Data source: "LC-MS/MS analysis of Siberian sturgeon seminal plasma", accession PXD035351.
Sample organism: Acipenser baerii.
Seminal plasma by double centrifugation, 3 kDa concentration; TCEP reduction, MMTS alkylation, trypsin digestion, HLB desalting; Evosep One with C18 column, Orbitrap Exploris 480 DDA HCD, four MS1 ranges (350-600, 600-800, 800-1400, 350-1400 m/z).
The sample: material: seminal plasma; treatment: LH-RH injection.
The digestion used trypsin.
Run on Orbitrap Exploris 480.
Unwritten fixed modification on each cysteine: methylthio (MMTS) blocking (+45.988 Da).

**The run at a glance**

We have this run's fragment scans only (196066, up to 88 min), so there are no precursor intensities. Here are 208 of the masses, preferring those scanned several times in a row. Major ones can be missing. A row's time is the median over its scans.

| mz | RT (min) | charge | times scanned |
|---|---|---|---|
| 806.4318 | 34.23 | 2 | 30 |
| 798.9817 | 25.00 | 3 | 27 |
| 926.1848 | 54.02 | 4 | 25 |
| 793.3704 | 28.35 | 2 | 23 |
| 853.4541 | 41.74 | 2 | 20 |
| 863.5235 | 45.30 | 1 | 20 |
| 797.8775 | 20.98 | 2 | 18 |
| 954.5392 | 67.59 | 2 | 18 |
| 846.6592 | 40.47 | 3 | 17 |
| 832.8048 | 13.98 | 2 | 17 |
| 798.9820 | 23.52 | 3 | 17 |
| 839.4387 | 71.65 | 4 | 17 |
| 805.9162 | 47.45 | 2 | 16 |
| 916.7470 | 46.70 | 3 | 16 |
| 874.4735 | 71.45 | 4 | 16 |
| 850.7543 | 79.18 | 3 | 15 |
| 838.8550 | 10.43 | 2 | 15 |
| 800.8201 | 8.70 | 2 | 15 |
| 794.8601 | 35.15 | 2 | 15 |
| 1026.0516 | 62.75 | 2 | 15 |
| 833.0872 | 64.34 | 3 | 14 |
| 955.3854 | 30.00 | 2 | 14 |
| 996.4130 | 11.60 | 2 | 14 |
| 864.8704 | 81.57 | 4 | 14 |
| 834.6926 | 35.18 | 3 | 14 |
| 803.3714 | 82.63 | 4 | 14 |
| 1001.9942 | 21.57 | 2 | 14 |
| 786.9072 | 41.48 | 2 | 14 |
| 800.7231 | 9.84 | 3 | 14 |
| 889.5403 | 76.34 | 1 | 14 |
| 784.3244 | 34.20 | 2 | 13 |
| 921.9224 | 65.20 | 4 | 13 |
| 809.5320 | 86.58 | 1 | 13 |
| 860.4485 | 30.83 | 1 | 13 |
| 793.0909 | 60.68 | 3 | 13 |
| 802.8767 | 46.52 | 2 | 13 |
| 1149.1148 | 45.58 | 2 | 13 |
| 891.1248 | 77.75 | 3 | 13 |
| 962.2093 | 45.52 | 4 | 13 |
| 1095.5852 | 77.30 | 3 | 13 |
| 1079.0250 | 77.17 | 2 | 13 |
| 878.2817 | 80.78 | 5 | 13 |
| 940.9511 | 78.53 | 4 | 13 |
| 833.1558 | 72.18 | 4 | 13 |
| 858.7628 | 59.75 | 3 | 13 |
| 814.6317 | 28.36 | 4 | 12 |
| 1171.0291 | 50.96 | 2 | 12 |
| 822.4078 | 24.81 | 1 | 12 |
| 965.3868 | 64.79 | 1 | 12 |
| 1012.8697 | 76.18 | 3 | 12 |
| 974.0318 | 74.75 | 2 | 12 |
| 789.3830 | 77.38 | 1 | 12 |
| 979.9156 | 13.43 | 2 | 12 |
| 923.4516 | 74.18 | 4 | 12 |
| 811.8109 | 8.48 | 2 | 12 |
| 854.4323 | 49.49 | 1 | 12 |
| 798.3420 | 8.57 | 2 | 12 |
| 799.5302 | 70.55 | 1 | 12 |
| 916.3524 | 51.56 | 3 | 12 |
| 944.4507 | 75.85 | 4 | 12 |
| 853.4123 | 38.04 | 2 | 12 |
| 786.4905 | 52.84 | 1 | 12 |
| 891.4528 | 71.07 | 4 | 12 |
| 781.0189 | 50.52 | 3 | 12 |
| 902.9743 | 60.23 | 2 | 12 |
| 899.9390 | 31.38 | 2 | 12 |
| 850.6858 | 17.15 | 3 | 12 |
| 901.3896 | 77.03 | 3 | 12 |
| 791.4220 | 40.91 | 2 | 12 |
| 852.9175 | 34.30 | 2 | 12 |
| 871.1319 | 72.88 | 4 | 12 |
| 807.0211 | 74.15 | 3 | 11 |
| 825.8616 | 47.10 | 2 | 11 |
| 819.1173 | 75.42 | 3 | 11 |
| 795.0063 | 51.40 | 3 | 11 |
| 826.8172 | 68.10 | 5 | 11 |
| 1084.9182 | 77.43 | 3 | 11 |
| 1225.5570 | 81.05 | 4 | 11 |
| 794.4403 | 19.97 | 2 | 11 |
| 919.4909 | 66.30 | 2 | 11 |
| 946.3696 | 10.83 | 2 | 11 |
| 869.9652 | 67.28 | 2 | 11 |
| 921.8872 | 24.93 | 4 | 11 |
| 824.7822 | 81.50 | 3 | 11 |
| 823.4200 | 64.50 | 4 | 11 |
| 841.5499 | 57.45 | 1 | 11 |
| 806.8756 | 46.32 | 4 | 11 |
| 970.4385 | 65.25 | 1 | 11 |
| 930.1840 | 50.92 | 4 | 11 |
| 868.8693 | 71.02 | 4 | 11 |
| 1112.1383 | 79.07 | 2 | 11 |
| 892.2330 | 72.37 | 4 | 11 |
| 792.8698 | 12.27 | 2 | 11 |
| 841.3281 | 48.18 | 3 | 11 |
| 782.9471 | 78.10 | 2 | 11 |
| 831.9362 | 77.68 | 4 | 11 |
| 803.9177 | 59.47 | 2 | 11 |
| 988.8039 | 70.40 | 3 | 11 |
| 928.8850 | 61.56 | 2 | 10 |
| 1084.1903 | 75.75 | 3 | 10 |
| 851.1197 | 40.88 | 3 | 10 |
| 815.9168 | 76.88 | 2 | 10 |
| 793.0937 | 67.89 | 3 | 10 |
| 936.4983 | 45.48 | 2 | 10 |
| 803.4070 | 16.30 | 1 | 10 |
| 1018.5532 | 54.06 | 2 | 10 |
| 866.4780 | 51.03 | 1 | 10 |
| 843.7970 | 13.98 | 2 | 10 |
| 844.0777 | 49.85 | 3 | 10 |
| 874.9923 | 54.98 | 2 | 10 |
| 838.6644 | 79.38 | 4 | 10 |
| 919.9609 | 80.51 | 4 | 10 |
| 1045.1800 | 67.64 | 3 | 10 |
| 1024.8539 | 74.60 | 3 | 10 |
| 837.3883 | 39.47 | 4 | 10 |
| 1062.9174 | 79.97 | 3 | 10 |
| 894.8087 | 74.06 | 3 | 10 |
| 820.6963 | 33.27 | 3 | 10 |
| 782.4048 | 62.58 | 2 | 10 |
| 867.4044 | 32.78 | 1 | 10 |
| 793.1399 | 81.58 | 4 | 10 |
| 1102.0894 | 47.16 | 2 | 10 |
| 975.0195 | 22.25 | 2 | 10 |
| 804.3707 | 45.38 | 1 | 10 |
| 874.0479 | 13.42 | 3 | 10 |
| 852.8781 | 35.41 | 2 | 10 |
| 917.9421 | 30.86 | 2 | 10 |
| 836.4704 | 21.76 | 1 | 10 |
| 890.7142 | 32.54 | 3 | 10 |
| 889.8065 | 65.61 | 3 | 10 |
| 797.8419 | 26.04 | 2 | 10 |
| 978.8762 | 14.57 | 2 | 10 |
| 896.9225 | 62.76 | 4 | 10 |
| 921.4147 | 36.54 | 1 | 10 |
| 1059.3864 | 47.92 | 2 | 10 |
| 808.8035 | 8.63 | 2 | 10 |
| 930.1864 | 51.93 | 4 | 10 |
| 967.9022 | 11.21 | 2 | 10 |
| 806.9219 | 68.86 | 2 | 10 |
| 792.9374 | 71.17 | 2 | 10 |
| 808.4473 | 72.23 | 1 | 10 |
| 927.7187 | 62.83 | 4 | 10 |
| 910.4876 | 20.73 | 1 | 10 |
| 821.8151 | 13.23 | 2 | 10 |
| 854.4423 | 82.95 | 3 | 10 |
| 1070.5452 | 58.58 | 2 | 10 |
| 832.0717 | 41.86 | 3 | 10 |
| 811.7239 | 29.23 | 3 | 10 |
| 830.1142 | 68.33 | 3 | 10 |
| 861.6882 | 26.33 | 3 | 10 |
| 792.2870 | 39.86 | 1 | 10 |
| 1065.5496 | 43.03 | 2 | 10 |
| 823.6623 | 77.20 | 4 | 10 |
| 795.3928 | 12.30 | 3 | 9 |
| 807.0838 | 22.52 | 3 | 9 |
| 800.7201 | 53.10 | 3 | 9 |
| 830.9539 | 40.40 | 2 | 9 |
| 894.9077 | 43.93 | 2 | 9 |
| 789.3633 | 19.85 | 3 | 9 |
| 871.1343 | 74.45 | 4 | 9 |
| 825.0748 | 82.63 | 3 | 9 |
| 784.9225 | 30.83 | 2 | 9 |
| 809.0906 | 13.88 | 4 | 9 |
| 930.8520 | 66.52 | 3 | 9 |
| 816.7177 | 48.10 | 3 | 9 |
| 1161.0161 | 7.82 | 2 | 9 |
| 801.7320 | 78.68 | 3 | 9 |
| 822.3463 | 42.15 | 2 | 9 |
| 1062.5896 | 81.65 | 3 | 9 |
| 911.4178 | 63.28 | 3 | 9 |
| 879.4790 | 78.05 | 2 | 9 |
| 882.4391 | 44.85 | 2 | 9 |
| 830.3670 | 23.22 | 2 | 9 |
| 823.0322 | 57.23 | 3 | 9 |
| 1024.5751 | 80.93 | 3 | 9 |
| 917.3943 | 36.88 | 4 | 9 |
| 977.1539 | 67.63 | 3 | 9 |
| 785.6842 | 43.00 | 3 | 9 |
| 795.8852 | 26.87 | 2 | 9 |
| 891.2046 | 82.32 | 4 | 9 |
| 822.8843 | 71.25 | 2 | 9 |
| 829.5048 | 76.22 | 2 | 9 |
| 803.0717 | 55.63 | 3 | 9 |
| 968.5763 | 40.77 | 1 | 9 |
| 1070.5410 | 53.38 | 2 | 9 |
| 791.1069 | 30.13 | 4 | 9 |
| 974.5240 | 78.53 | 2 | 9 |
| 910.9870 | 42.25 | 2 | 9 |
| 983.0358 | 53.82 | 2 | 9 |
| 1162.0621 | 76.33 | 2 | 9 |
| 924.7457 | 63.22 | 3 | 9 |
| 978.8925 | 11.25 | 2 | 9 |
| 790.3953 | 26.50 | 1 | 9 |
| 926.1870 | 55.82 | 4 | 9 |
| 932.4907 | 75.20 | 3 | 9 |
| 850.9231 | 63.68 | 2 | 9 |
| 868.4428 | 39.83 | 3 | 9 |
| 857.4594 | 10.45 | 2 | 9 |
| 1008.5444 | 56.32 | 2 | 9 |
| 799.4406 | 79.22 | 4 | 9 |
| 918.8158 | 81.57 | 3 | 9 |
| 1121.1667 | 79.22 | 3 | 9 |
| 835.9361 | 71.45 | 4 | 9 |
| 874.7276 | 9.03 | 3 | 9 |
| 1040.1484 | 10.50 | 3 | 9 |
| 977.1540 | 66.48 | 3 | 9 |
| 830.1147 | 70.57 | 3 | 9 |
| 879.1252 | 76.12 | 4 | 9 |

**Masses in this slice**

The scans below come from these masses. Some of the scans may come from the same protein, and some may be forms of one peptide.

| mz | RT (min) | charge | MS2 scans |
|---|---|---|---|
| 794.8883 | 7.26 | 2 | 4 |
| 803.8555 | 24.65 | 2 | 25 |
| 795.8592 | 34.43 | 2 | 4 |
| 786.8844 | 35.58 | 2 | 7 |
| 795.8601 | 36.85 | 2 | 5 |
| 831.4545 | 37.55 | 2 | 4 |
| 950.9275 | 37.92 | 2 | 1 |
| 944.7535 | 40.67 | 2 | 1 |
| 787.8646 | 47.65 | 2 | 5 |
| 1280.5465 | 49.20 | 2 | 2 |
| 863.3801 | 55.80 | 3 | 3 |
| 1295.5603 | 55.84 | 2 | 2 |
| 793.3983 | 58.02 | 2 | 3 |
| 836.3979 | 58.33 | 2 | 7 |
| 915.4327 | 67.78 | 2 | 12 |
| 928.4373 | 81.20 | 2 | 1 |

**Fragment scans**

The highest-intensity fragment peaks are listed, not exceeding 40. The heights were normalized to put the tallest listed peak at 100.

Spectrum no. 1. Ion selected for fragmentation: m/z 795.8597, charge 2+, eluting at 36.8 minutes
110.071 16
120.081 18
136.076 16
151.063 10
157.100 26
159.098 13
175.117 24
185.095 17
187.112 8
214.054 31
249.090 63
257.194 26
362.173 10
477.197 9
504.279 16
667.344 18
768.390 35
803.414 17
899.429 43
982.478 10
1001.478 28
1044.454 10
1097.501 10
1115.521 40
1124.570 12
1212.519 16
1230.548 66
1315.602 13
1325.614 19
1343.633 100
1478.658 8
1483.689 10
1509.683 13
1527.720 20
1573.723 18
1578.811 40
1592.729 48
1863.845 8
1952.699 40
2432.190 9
Fragment annotation:
y1 175.12
y4 504.28
y5 667.34
y6 768.39
y7 899.43
b2 249.09
b3 362.17
b4 477.20
y8-H2O 982.48
y9-NH3 1097.50
y10-NH3 1212.52
y11-NH3 1325.61
immonium Y 136.08
Plausible peptides:
1. TM(+15.99)LDNTMTYTLDR | 99%

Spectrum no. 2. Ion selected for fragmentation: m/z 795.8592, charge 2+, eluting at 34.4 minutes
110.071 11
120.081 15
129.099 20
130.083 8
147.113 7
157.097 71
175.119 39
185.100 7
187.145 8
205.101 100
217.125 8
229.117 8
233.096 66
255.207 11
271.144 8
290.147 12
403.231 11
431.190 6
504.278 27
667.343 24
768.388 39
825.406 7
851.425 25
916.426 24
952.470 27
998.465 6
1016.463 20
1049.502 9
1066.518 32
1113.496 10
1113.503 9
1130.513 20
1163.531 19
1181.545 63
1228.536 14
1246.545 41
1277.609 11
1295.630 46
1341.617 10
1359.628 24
Same precursor as scan 1, but 2 min earlier. A modification may sit on another residue here, which would move the fragments between the two sites. Recurring here: scan 1's y1, y4, y5 and y6.
Fragment annotation:
y1 175.12
y2 290.15
y3 403.23
y4 504.28
y5 667.34
y6 768.39
y8 1016.46
y9 1130.51
b2 233.10
y7-CH4SO 851.43
y8-CH4SO 952.47
y8-H2O 998.47
y9-CH4SO 1066.52
y9-NH3 1113.50
y10-CH4SO 1181.55
a2 205.10
internal LD 229.12
Plausible peptides:
1. TMLDNTM(+15.99)TYTLDR | 99%

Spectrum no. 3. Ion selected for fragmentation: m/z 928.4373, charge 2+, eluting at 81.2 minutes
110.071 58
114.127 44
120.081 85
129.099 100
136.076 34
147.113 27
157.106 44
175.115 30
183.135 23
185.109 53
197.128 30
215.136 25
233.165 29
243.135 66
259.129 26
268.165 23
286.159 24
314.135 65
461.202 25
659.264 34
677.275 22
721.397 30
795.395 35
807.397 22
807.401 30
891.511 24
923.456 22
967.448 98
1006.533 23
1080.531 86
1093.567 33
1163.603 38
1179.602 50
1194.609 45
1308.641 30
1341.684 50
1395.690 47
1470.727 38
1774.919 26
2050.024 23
Fragment annotation:
y6 795.40
y8 967.45
y9 1080.53
y10 1179.60
y11 1308.64
b3 314.14
b4 461.20
b6 677.28
b6-H2O 659.26
immonium F 120.08
immonium Y 136.08
Plausible peptides:
1. (+26.02)-SAEFSEVLGDLYESQR | 35%
2. other | 65%

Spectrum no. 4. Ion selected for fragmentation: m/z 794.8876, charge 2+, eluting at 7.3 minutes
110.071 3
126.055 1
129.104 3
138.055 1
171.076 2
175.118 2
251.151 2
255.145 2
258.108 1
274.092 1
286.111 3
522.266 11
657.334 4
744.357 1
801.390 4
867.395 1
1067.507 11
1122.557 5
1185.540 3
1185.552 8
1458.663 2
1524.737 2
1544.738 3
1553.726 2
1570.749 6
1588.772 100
Fragment annotation:
y1 175.12
y4 522.27
y7 867.40
y9 1122.56
b2 251.15
b9 1067.51
y2-NH3 255.15
y12-NH3 1458.66
p 1588.77
immonium H 110.07
Plausible peptides:
1. IHTDRVTEDYSPR | 90%

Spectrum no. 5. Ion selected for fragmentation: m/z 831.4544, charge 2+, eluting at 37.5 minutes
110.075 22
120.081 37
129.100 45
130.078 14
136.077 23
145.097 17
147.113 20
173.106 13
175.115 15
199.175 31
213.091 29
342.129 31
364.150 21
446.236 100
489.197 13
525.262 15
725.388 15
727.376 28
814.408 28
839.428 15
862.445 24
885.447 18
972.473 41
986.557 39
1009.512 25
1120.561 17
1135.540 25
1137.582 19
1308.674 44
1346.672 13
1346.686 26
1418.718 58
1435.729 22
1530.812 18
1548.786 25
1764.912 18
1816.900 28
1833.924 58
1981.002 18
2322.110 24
Fragment annotation:
y1 147.11
y4 525.26
y6 725.39
y7 862.45
y8 1009.51
y9 1137.58
y12 1435.73
y13 1548.79
y9-NH3 1120.56
y12-NH3 1418.72
y13-H2O 1530.81
immonium F 120.08
immonium Y 136.08
Plausible peptides:
1. ILQGLQFHTVSYQK | 99%

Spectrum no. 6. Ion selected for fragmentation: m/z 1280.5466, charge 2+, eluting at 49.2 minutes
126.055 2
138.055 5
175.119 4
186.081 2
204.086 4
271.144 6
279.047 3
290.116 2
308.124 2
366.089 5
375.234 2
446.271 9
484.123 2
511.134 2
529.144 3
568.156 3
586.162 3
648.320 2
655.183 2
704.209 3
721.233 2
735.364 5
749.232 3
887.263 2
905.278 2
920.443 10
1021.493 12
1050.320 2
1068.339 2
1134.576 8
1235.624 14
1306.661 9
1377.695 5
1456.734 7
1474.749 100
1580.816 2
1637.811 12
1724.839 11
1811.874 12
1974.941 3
Fragment annotation:
y1 175.12
y3 375.23
y4 446.27
y7 735.36
y9 920.44
y10 1021.49
y11 1134.58
y12 1235.62
y13 1306.66
y14 1377.70
y15 1474.75
y16 1637.81
y17 1724.84
y18 1811.87
y19 1974.94
b3 308.12
b5 586.16
b6 749.23
y15-H2O 1456.73
b3-H2O 290.12
b5-H2O 568.16
b8-H2O 905.28
b9-H2O 1068.34
a6 721.23
internal CE 279.05
internal YSCE 529.14
Plausible peptides:
1. GYSCEYSSYPAATLTGQSSDASIR | 99%

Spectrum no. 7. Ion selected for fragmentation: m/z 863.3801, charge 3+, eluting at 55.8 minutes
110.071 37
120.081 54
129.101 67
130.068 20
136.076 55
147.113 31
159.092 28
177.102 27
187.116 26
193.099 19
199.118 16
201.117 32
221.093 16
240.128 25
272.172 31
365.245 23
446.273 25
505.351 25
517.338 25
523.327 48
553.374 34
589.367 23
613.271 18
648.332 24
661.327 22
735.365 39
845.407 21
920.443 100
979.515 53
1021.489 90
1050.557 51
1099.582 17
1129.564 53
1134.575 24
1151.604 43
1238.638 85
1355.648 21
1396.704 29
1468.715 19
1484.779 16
Fragment annotation:
y4 446.27
y6 648.33
y7 735.37
y9 920.44
y10 1021.49
y11 1134.58
b2 221.09
y8-H2O 845.41
y15-H2O 1484.78
a2 193.10
immonium Y 136.08
Plausible peptides:
1. GYSCEYSSYPVATLTGQSSDASIR | 90%

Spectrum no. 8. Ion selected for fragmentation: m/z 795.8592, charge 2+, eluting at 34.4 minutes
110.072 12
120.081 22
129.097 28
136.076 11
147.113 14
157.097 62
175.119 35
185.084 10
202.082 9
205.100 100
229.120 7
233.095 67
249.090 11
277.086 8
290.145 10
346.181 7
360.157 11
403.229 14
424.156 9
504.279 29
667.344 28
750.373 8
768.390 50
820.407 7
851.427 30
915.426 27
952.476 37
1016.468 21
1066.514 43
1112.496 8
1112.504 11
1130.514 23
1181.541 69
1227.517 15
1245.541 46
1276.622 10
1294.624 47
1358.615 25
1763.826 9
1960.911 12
The same precursor as scan 2 and at about the same time. Shared peaks include that scan's y1, y2, y3, y4, y5, y6, y8 and y9.
Fragment annotation:
y1 175.12
y2 290.15
y3 403.23
y4 504.28
y5 667.34
y6 768.39
y7 915.43
y8 1016.47
y9 1130.51
y10 1245.54
y11 1358.62
b2 233.10
b3 346.18
y6-H2O 750.37
y7-CH4SO 851.43
y8-CH4SO 952.48
y9-CH4SO 1066.51
y9-H2O 1112.50
y10-CH4SO 1181.54
y10-H2O 1227.52
y11-CH4SO 1294.62
a2 205.10
internal LD 229.12
internal TM(+15.99) 249.09
internal MLD 360.16
immonium Y 136.08
Plausible peptides:
1. TMLDNTM(+15.99)TYTLDR | 99%

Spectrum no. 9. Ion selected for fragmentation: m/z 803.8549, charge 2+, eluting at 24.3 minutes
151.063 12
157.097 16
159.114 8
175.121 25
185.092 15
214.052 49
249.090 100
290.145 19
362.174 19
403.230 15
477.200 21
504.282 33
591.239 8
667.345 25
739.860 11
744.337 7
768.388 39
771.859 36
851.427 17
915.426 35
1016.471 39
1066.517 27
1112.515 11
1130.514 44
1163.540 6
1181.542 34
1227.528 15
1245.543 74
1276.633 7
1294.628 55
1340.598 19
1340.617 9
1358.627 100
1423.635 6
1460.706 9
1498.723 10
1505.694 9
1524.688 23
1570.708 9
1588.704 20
Relative to scan 1, the neutral mass is about 15.99 Da heavier. Recurring here: that scan's b2, b3, b4, y1, y4, y5 and y6. Shifted by that mass: scan 1's y7 to 915.43.
Fragment annotation:
y1 175.12
y2 290.15
y3 403.23
y4 504.28
y5 667.35
y6 768.39
y7 915.43
y8 1016.47
y9 1130.51
y10 1245.54
y11 1358.63
b2 249.09
b3 362.17
b4 477.20
b5 591.24
y7-CH4SO 851.43
y9-CH4SO 1066.52
y10-CH4SO 1181.54
y10-H2O 1227.53
y11-CH4SO 1294.63
y11-H2O 1340.62
b2-CH4SO 185.09
p-CH4SO++ 771.86
Plausible peptides:
1. TM(+15.99)LDNTM(+15.99)TYTLDR | 99%

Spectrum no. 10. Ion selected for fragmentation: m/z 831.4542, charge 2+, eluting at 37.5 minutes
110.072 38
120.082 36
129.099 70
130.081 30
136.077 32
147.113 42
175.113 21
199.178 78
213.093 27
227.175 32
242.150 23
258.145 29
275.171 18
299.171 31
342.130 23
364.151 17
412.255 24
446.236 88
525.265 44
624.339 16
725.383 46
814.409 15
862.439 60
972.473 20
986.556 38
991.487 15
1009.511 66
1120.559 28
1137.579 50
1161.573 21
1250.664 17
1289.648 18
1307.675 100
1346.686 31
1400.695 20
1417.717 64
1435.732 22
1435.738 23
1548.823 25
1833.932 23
The same precursor as scan 5 and at about the same time. Recurring here: that scan's y1, y4, y6, y7, y8, y9 and y12.
Fragment annotation:
y1 147.11
y2 275.17
y4 525.27
y5 624.34
y6 725.38
y7 862.44
y8 1009.51
y9 1137.58
y10 1250.66
y11 1307.68
y12 1435.73
y13 1548.82
b2 227.18
b4 412.26
y2-NH3 258.15
y8-H2O 991.49
y9-NH3 1120.56
y11-H2O 1289.65
y12-H2O 1417.72
a2 199.18
internal LQ 242.15
internal LQG 299.17
immonium H 110.07
immonium F 120.08
immonium Y 136.08
Plausible peptides:
1. ILQGLQFHTVSYQK | 99%

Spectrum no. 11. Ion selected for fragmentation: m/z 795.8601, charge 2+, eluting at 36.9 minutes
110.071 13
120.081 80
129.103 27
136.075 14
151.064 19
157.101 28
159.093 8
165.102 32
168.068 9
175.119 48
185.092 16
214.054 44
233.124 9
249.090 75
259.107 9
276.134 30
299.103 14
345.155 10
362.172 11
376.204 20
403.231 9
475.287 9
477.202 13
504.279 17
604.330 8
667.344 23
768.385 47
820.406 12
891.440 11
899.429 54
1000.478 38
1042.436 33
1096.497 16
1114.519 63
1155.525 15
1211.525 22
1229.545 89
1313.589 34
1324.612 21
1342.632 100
The same precursor as scan 1 and at about the same time. The peaks in common include that scan's b2, b3, b4, y1, y4, y5, y6 and y7.
Fragment annotation:
y1 175.12
y3 403.23
y4 504.28
y5 667.34
y6 768.39
y7 899.43
y8 1000.48
y9 1114.52
y10 1229.55
y11 1342.63
b2 249.09
b3 362.17
b4 477.20
y11-H2O 1324.61
b2-CH4SO 185.09
immonium Y 136.08
Plausible peptides:
1. TM(+15.99)LDNTMTYTLDR | 99%

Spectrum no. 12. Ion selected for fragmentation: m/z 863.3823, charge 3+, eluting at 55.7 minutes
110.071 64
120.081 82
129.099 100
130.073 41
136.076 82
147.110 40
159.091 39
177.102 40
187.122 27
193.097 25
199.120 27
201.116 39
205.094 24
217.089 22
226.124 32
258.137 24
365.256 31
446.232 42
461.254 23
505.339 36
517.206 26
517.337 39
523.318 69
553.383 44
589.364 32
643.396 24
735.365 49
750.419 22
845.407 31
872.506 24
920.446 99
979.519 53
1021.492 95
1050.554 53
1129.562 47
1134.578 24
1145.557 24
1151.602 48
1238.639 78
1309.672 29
The same precursor as scan 7 and at about the same time. Recurring here: that scan's y7, y9, y10 and y11.
Fragment annotation:
y7 735.37
y9 920.45
y10 1021.49
y11 1134.58
y8-H2O 845.41
a2 193.10
immonium Y 136.08
Plausible peptides:
1. GYSCEYSSYPVATLTGQSSDASIR | 60%
2. other | 40%

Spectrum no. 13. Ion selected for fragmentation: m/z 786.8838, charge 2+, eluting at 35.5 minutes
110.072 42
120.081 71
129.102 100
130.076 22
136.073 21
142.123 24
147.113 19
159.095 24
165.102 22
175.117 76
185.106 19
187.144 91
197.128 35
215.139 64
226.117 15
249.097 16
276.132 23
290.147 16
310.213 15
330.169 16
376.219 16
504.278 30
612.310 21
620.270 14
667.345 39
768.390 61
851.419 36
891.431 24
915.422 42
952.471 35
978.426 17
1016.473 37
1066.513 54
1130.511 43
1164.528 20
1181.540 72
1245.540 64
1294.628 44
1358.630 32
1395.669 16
Fragment annotation:
y1 175.12
y2 290.15
y4 504.28
y5 667.35
y6 768.39
y7 915.42
y8 1016.47
y9 1130.51
y10 1245.54
y11 1358.63
b2 215.14
y8-CH4SO 952.47
y9-CH4SO 1066.51
y10-CH4SO 1181.54
y11-CH4SO 1294.63
y12-CH4SO 1395.67
b2-H2O 197.13
b3-H2O 310.21
a2 187.14
internal TLD 330.17
immonium Y 136.07
Plausible peptides:
1. ITLDNTM(+15.99)TYTLDR | 99%

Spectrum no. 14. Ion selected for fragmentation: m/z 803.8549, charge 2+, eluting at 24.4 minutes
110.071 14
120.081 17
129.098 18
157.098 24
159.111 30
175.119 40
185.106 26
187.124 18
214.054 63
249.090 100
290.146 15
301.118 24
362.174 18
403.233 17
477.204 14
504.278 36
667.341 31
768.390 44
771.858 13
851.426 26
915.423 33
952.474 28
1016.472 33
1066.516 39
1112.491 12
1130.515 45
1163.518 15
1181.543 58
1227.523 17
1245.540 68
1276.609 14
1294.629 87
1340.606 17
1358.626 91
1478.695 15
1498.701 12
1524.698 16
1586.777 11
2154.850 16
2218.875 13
Same precursor as scan 9 and at about the same time. Recurring here: that scan's y4, y5, y6, y7, y8, y9, y10 and y11.
Fragment annotation:
y1 175.12
y2 290.15
y3 403.23
y4 504.28
y5 667.34
y6 768.39
y7 915.42
y8 1016.47
y9 1130.52
y10 1245.54
y11 1358.63
b2 249.09
b3 362.17
b4 477.20
y7-CH4SO 851.43
y8-CH4SO 952.47
y9-CH4SO 1066.52
y10-CH4SO 1181.54
y10-H2O 1227.52
y11-CH4SO 1294.63
y11-H2O 1340.61
p-CH4SO++ 771.86
Plausible peptides:
1. TM(+15.99)LDNTM(+15.99)TYTLDR | 99%

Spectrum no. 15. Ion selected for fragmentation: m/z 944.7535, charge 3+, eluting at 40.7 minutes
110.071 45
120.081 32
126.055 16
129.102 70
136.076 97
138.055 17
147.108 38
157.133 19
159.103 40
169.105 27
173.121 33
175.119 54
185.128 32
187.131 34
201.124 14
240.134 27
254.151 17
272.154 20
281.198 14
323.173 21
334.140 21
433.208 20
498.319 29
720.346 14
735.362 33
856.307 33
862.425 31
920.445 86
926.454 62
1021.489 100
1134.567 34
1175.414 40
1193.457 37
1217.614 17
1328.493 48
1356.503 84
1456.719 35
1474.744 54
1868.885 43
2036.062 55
Fragment annotation:
y1 175.12
y7 735.36
y9 920.45
y10 1021.49
y11 1134.57
y15 1474.74
b7 856.31
b11 1356.50
y12-H2O 1217.61
y15-H2O 1456.72
b10-H2O 1175.41
internal SI 201.12
internal PAA 240.13
immonium Y 136.08
Plausible peptides:
1. NRGYSCEYSSYPAATLTGQSSDASIR picked at isotope +2 | 90%

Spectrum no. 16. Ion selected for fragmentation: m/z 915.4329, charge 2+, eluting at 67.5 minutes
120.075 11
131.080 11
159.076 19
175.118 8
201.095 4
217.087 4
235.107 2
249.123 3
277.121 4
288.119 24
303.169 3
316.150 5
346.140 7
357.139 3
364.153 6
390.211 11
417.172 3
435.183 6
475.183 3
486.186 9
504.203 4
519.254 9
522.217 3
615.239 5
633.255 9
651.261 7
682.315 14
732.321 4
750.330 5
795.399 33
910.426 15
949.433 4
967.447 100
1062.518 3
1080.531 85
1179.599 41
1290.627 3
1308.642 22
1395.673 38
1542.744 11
Fragment annotation:
y1 175.12
y3 390.21
y4 519.25
y5 682.32
y6 795.40
y7 910.43
y8 967.45
y9 1080.53
y10 1179.60
y11 1308.64
y12 1395.67
y13 1542.74
b2 159.08
b3 288.12
b4 435.18
b5 522.22
b6 651.26
b7 750.33
y8-H2O 949.43
y9-H2O 1062.52
y11-H2O 1290.63
b4-H2O 417.17
b5-H2O 504.20
b6-H2O 633.26
b7-H2O 732.32
a2 131.08
internal FS 235.11
internal SEV 316.15
internal EFS-H2O 346.14
internal EFS 364.15
Plausible peptides:
1. SAEFSEVLGDLYESQR | 99%

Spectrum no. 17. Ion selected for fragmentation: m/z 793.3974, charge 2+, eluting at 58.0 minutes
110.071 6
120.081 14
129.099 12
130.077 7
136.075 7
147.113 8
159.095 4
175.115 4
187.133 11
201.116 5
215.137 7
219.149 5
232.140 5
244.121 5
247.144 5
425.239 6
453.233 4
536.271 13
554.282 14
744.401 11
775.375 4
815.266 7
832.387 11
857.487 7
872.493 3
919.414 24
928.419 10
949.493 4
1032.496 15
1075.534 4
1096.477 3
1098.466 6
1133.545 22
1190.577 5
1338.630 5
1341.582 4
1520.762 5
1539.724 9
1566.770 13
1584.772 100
Fragment annotation:
y1 147.11
y7 832.39
y8 919.41
y9 1032.50
y10 1133.55
b4 453.23
b5 554.28
b5-H2O 536.27
a4 425.24
immonium H 110.07
Plausible peptides:
1. (-17.03)-QIDITLSSAQCIHK | 90%

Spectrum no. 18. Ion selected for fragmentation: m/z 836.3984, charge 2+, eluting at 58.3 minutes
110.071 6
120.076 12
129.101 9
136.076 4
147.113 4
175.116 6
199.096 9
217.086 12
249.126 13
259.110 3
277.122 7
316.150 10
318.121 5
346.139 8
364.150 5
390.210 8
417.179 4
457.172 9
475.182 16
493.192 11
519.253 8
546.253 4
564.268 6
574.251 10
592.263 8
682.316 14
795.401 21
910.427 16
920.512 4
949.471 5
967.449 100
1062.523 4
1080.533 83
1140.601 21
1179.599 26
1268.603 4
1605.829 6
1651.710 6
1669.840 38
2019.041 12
Relative to scan 16, this peptide measures about 158.07 Da lighter. Recurring here: that scan's y3, y4, y5, y6, y7, y8, y9 and y10. Shifted by that mass: that scan's b5 to 364.15 (b3 here), b6 to 493.19 (b4 here), b7 to 592.26 (b5 here).
Fragment annotation:
y1 175.12
y3 390.21
y4 519.25
y5 682.32
y6 795.40
y7 910.43
y8 967.45
y9 1080.53
y10 1179.60
b3 364.15
b4 493.19
b5 592.26
y9-H2O 1062.52
b2-H2O 259.11
b3-H2O 346.14
b4-H2O 475.18
b5-H2O 574.25
a2 249.13
a5 564.27
internal SEV 316.15
immonium Y 136.08
Plausible peptides:
1. EFSEVLGDLYESQR | 99%

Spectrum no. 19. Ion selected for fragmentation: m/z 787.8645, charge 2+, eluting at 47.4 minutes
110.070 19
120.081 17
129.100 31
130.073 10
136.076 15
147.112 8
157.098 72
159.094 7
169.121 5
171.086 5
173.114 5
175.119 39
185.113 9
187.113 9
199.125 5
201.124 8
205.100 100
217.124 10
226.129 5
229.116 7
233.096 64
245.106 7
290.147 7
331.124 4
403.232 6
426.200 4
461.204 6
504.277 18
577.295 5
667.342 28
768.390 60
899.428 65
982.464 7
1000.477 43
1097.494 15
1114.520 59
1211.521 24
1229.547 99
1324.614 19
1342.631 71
Relative to scan 2, the neutral mass is about 15.99 Da lighter. Recurring here: that scan's b2, y1, y2, y3, y4, y5 and y6. Moved by the same mass: scan 2's y8 to 1000.48, y9 to 1114.52.
Fragment annotation:
y1 175.12
y2 290.15
y3 403.23
y4 504.28
y5 667.34
y6 768.39
y7 899.43
y8 1000.48
y9 1114.52
y10 1229.55
y11 1342.63
b2 233.10
b4 461.20
y8-H2O 982.46
y9-NH3 1097.49
y11-H2O 1324.61
a2 205.10
internal LD-CO 201.12
internal LD 229.12
internal DNT 331.12
immonium Y 136.08
Plausible peptides:
1. TMLDNTMTYTLDR | 99%

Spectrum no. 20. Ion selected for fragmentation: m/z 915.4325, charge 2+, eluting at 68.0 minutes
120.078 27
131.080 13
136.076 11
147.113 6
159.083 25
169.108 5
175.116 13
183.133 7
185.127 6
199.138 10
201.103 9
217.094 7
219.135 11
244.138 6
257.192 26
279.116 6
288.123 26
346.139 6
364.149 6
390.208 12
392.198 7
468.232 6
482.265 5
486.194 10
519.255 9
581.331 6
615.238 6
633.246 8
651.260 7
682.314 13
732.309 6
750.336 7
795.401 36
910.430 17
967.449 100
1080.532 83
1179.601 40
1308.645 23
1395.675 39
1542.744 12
The same precursor as scan 16 and at about the same time. The peaks in common include scan 16's y6, y7, y8, y9, y10, y11, y12 and y13.
Fragment annotation:
y1 175.12
y3 390.21
y4 519.26
y5 682.31
y6 795.40
y7 910.43
y8 967.45
y9 1080.53
y10 1179.60
y11 1308.65
y12 1395.68
y13 1542.74
b3 288.12
b6 651.26
b7 750.34
b6-H2O 633.25
b7-H2O 732.31
a2 131.08
internal EFS-H2O 346.14
internal EFS 364.15
immonium F 120.08
immonium Y 136.08
Plausible peptides:
1. SAEFSEVLGDLYESQR | 99%

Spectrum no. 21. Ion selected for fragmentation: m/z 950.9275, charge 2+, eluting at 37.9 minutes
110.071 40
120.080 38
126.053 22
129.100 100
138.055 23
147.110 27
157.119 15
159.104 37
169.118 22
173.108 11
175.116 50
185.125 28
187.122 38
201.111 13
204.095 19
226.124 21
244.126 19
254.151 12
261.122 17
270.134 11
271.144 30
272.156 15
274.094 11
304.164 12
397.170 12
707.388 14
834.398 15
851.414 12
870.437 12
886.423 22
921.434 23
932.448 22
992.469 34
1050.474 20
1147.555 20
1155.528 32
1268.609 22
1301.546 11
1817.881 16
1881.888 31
Fragment annotation:
y1 175.12
y8 834.40
y9 921.43
y10 992.47
y11 1155.53
y12 1268.61
a3 304.16
immonium F 120.08
Plausible peptides:
1. FSPDGELYASGSEDGTLR | 90%

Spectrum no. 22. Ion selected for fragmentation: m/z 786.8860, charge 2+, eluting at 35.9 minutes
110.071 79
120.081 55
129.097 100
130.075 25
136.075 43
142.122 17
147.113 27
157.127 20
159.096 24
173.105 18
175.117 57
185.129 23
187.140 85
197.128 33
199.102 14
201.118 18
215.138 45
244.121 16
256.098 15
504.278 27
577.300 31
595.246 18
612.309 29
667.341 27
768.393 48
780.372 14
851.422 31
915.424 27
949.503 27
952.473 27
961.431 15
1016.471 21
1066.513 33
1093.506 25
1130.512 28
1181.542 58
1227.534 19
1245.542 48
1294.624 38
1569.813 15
Same precursor as scan 13 and at about the same time. Shared peaks include that scan's y1, y4, y5, y6, y7, y8, y9 and y10.
Fragment annotation:
y1 175.12
y4 504.28
y5 667.34
y6 768.39
y7 915.42
y8 1016.47
y9 1130.51
y10 1245.54
b2 215.14
y7-CH4SO 851.42
y8-CH4SO 952.47
y9-CH4SO 1066.51
y10-CH4SO 1181.54
y10-H2O 1227.53
y11-CH4SO 1294.62
b2-H2O 197.13
immonium Y 136.08
Plausible peptides:
1. ITLDNTM(+15.99)TYTLDR | 99%

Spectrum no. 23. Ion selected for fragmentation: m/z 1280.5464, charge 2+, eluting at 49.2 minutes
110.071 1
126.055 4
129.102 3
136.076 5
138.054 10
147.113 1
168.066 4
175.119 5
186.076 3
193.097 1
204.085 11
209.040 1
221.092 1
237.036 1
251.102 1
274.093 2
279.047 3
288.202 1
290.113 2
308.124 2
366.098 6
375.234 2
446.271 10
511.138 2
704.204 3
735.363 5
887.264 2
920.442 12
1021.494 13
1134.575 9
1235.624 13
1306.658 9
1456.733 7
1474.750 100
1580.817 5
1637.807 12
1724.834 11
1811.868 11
Same precursor as scan 6 and at about the same time. Recurring here: that scan's y10, y11, y12, y13, y15, y16, y17 and y18.
Fragment annotation:
y1 175.12
y2 288.20
y3 375.23
y4 446.27
y7 735.36
y9 920.44
y10 1021.49
y11 1134.58
y12 1235.62
y13 1306.66
y15 1474.75
y16 1637.81
y17 1724.83
y18 1811.87
b2 221.09
b3 308.12
y15-H2O 1456.73
b3-H2O 290.11
a2 193.10
internal SC-CO 209.04
internal SC 237.04
internal YS 251.10
internal CE 279.05
immonium Y 136.08
Plausible peptides:
1. GYSCEYSSYPAATLTGQSSDASIR | 99%

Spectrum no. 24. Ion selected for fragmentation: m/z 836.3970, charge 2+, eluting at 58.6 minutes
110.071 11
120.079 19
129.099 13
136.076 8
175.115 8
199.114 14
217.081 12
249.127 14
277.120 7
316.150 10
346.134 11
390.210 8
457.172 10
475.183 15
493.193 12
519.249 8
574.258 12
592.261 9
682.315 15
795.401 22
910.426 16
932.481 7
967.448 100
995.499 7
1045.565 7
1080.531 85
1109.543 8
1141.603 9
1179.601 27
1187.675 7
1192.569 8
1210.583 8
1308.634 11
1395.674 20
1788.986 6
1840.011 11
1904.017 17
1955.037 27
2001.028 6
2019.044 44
Same precursor as scan 18 and at about the same time. The peaks in common include scan 18's y3, y4, y5, y6, y7, y8, y9 and y10.
Fragment annotation:
y3 390.21
y4 519.25
y5 682.32
y6 795.40
y7 910.43
y8 967.45
y9 1080.53
y10 1179.60
y11 1308.63
y12 1395.67
b2 277.12
b4 493.19
b5 592.26
b4-H2O 475.18
internal SE 217.08
internal SEV 316.15
immonium F 120.08
immonium Y 136.08
Plausible peptides:
1. EFSEVLGDLYESQR | 99%

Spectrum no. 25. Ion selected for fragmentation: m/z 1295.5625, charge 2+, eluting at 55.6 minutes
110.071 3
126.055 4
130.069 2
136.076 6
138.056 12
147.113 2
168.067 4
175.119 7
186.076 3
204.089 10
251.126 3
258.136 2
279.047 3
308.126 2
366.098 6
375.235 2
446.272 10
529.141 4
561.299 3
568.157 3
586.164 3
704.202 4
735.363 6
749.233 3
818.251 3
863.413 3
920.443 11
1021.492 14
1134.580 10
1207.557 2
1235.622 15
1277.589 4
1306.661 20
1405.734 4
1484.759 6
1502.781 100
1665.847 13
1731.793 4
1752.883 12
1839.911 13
Fragment annotation:
y1 175.12
y3 375.24
y4 446.27
y5 561.30
y7 735.36
y9 920.44
y10 1021.49
y11 1134.58
y12 1235.62
y13 1306.66
y14 1405.73
y15 1502.78
y16 1665.85
y17 1752.88
y18 1839.91
b3 308.13
b5 586.16
b6 749.23
y15-H2O 1484.76
b5-H2O 568.16
b7-H2O 818.25
internal CE 279.05
internal YSCE 529.14
immonium Y 136.08
Plausible peptides:
1. GYSCEYSSYPVATLTGQSSDASIR picked at isotope +2 | 99%

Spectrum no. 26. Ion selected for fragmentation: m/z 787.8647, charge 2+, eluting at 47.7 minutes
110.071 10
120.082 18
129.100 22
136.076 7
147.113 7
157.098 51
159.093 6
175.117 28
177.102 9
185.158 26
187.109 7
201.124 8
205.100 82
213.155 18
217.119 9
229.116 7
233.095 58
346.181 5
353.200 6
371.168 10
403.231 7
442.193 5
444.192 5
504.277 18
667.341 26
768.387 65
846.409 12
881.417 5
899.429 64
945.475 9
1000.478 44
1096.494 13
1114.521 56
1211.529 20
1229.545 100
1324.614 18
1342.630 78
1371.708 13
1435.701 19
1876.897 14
The same precursor as scan 19 and at about the same time. Recurring here: scan 19's y4, y5, y6, y7, y8, y9, y10 and y11.
Fragment annotation:
y1 175.12
y3 403.23
y4 504.28
y5 667.34
y6 768.39
y7 899.43
y8 1000.48
y9 1114.52
y10 1229.55
y11 1342.63
b2 233.10
b3 346.18
y7-H2O 881.42
y10-H2O 1211.53
y11-H2O 1324.61
a2 205.10
internal LD-CO 201.12
internal LD 229.12
immonium Y 136.08
Plausible peptides:
1. TMLDNTMTYTLDR | 99%

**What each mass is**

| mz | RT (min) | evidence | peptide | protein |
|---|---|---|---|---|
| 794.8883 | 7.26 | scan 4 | IHTDRVTEDYSPR | Galectin-3-binding protein (A0A444UQF0) |
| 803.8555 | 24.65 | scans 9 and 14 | TM(+15.99)LDNTM(+15.99)TYTLDR | Galectin-3-binding protein (A0A444UQF0) |
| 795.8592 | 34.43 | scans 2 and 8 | TMLDNTM(+15.99)TYTLDR | Galectin-3-binding protein (A0A444UQF0) |
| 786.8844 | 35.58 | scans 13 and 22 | ITLDNTM(+15.99)TYTLDR | a variant or close relative of Galectin-3-binding protein (A0A444UQF0) |
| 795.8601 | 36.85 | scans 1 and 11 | TM(+15.99)LDNTMTYTLDR | Galectin-3-binding protein (A0A444UQF0) |
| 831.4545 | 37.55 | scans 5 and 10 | ILQGLQFHTVSYQK | Galectin-3-binding protein (A0A444UQF0) |
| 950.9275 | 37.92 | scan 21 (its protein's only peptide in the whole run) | FSPDGELYASGSEDGTLR | Serine-threonine kinase receptor-associated protein (A0A444UI41) (rests on one peptide) |
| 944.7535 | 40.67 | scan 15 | NRGYSCEYSSYPAATLTGQSSDASIR picked at isotope +2 | a variant or close relative of Galectin-3-binding protein (A0A444UQF0) |
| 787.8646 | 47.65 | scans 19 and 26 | TMLDNTMTYTLDR | Galectin-3-binding protein (A0A444UQF0) |
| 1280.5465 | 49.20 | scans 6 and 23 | GYSCEYSSYPAATLTGQSSDASIR | a variant or close relative of Galectin-3-binding protein (A0A444UQF0) |
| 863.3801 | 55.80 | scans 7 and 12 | GYSCEYSSYPVATLTGQSSDASIR | Galectin-3-binding protein (A0A444UQF0) |
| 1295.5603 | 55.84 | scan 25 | GYSCEYSSYPVATLTGQSSDASIR picked at isotope +2 | Galectin-3-binding protein (A0A444UQF0) |
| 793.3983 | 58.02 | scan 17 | (-17.03)-QIDITLSSAQCIHK | Galectin-3-binding protein (A0A444UQF0) |
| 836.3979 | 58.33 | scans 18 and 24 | EFSEVLGDLYESQR | Galectin-3-binding protein (A0A444UQF0) |
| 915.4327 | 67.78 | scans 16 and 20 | SAEFSEVLGDLYESQR | Galectin-3-binding protein (A0A444UQF0) |
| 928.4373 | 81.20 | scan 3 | (+26.02)-SAEFSEVLGDLYESQR (only a guess) | Galectin-3-binding protein (A0A444UQF0), if the peptide is right |

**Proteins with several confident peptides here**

- Scans 1, 2, 4, 5, 6, 7, 8, 9, 10, 11, 13, 14, 15, 16, 17, 18, 19, 20, 22, 23, 24, 25 and 26: 10 peptides of Galectin-3-binding protein (EOD39_0064, A0A444UQF0, Acipenser ruthenus) or of its close relatives. Scans 3 and 12 may belong here too.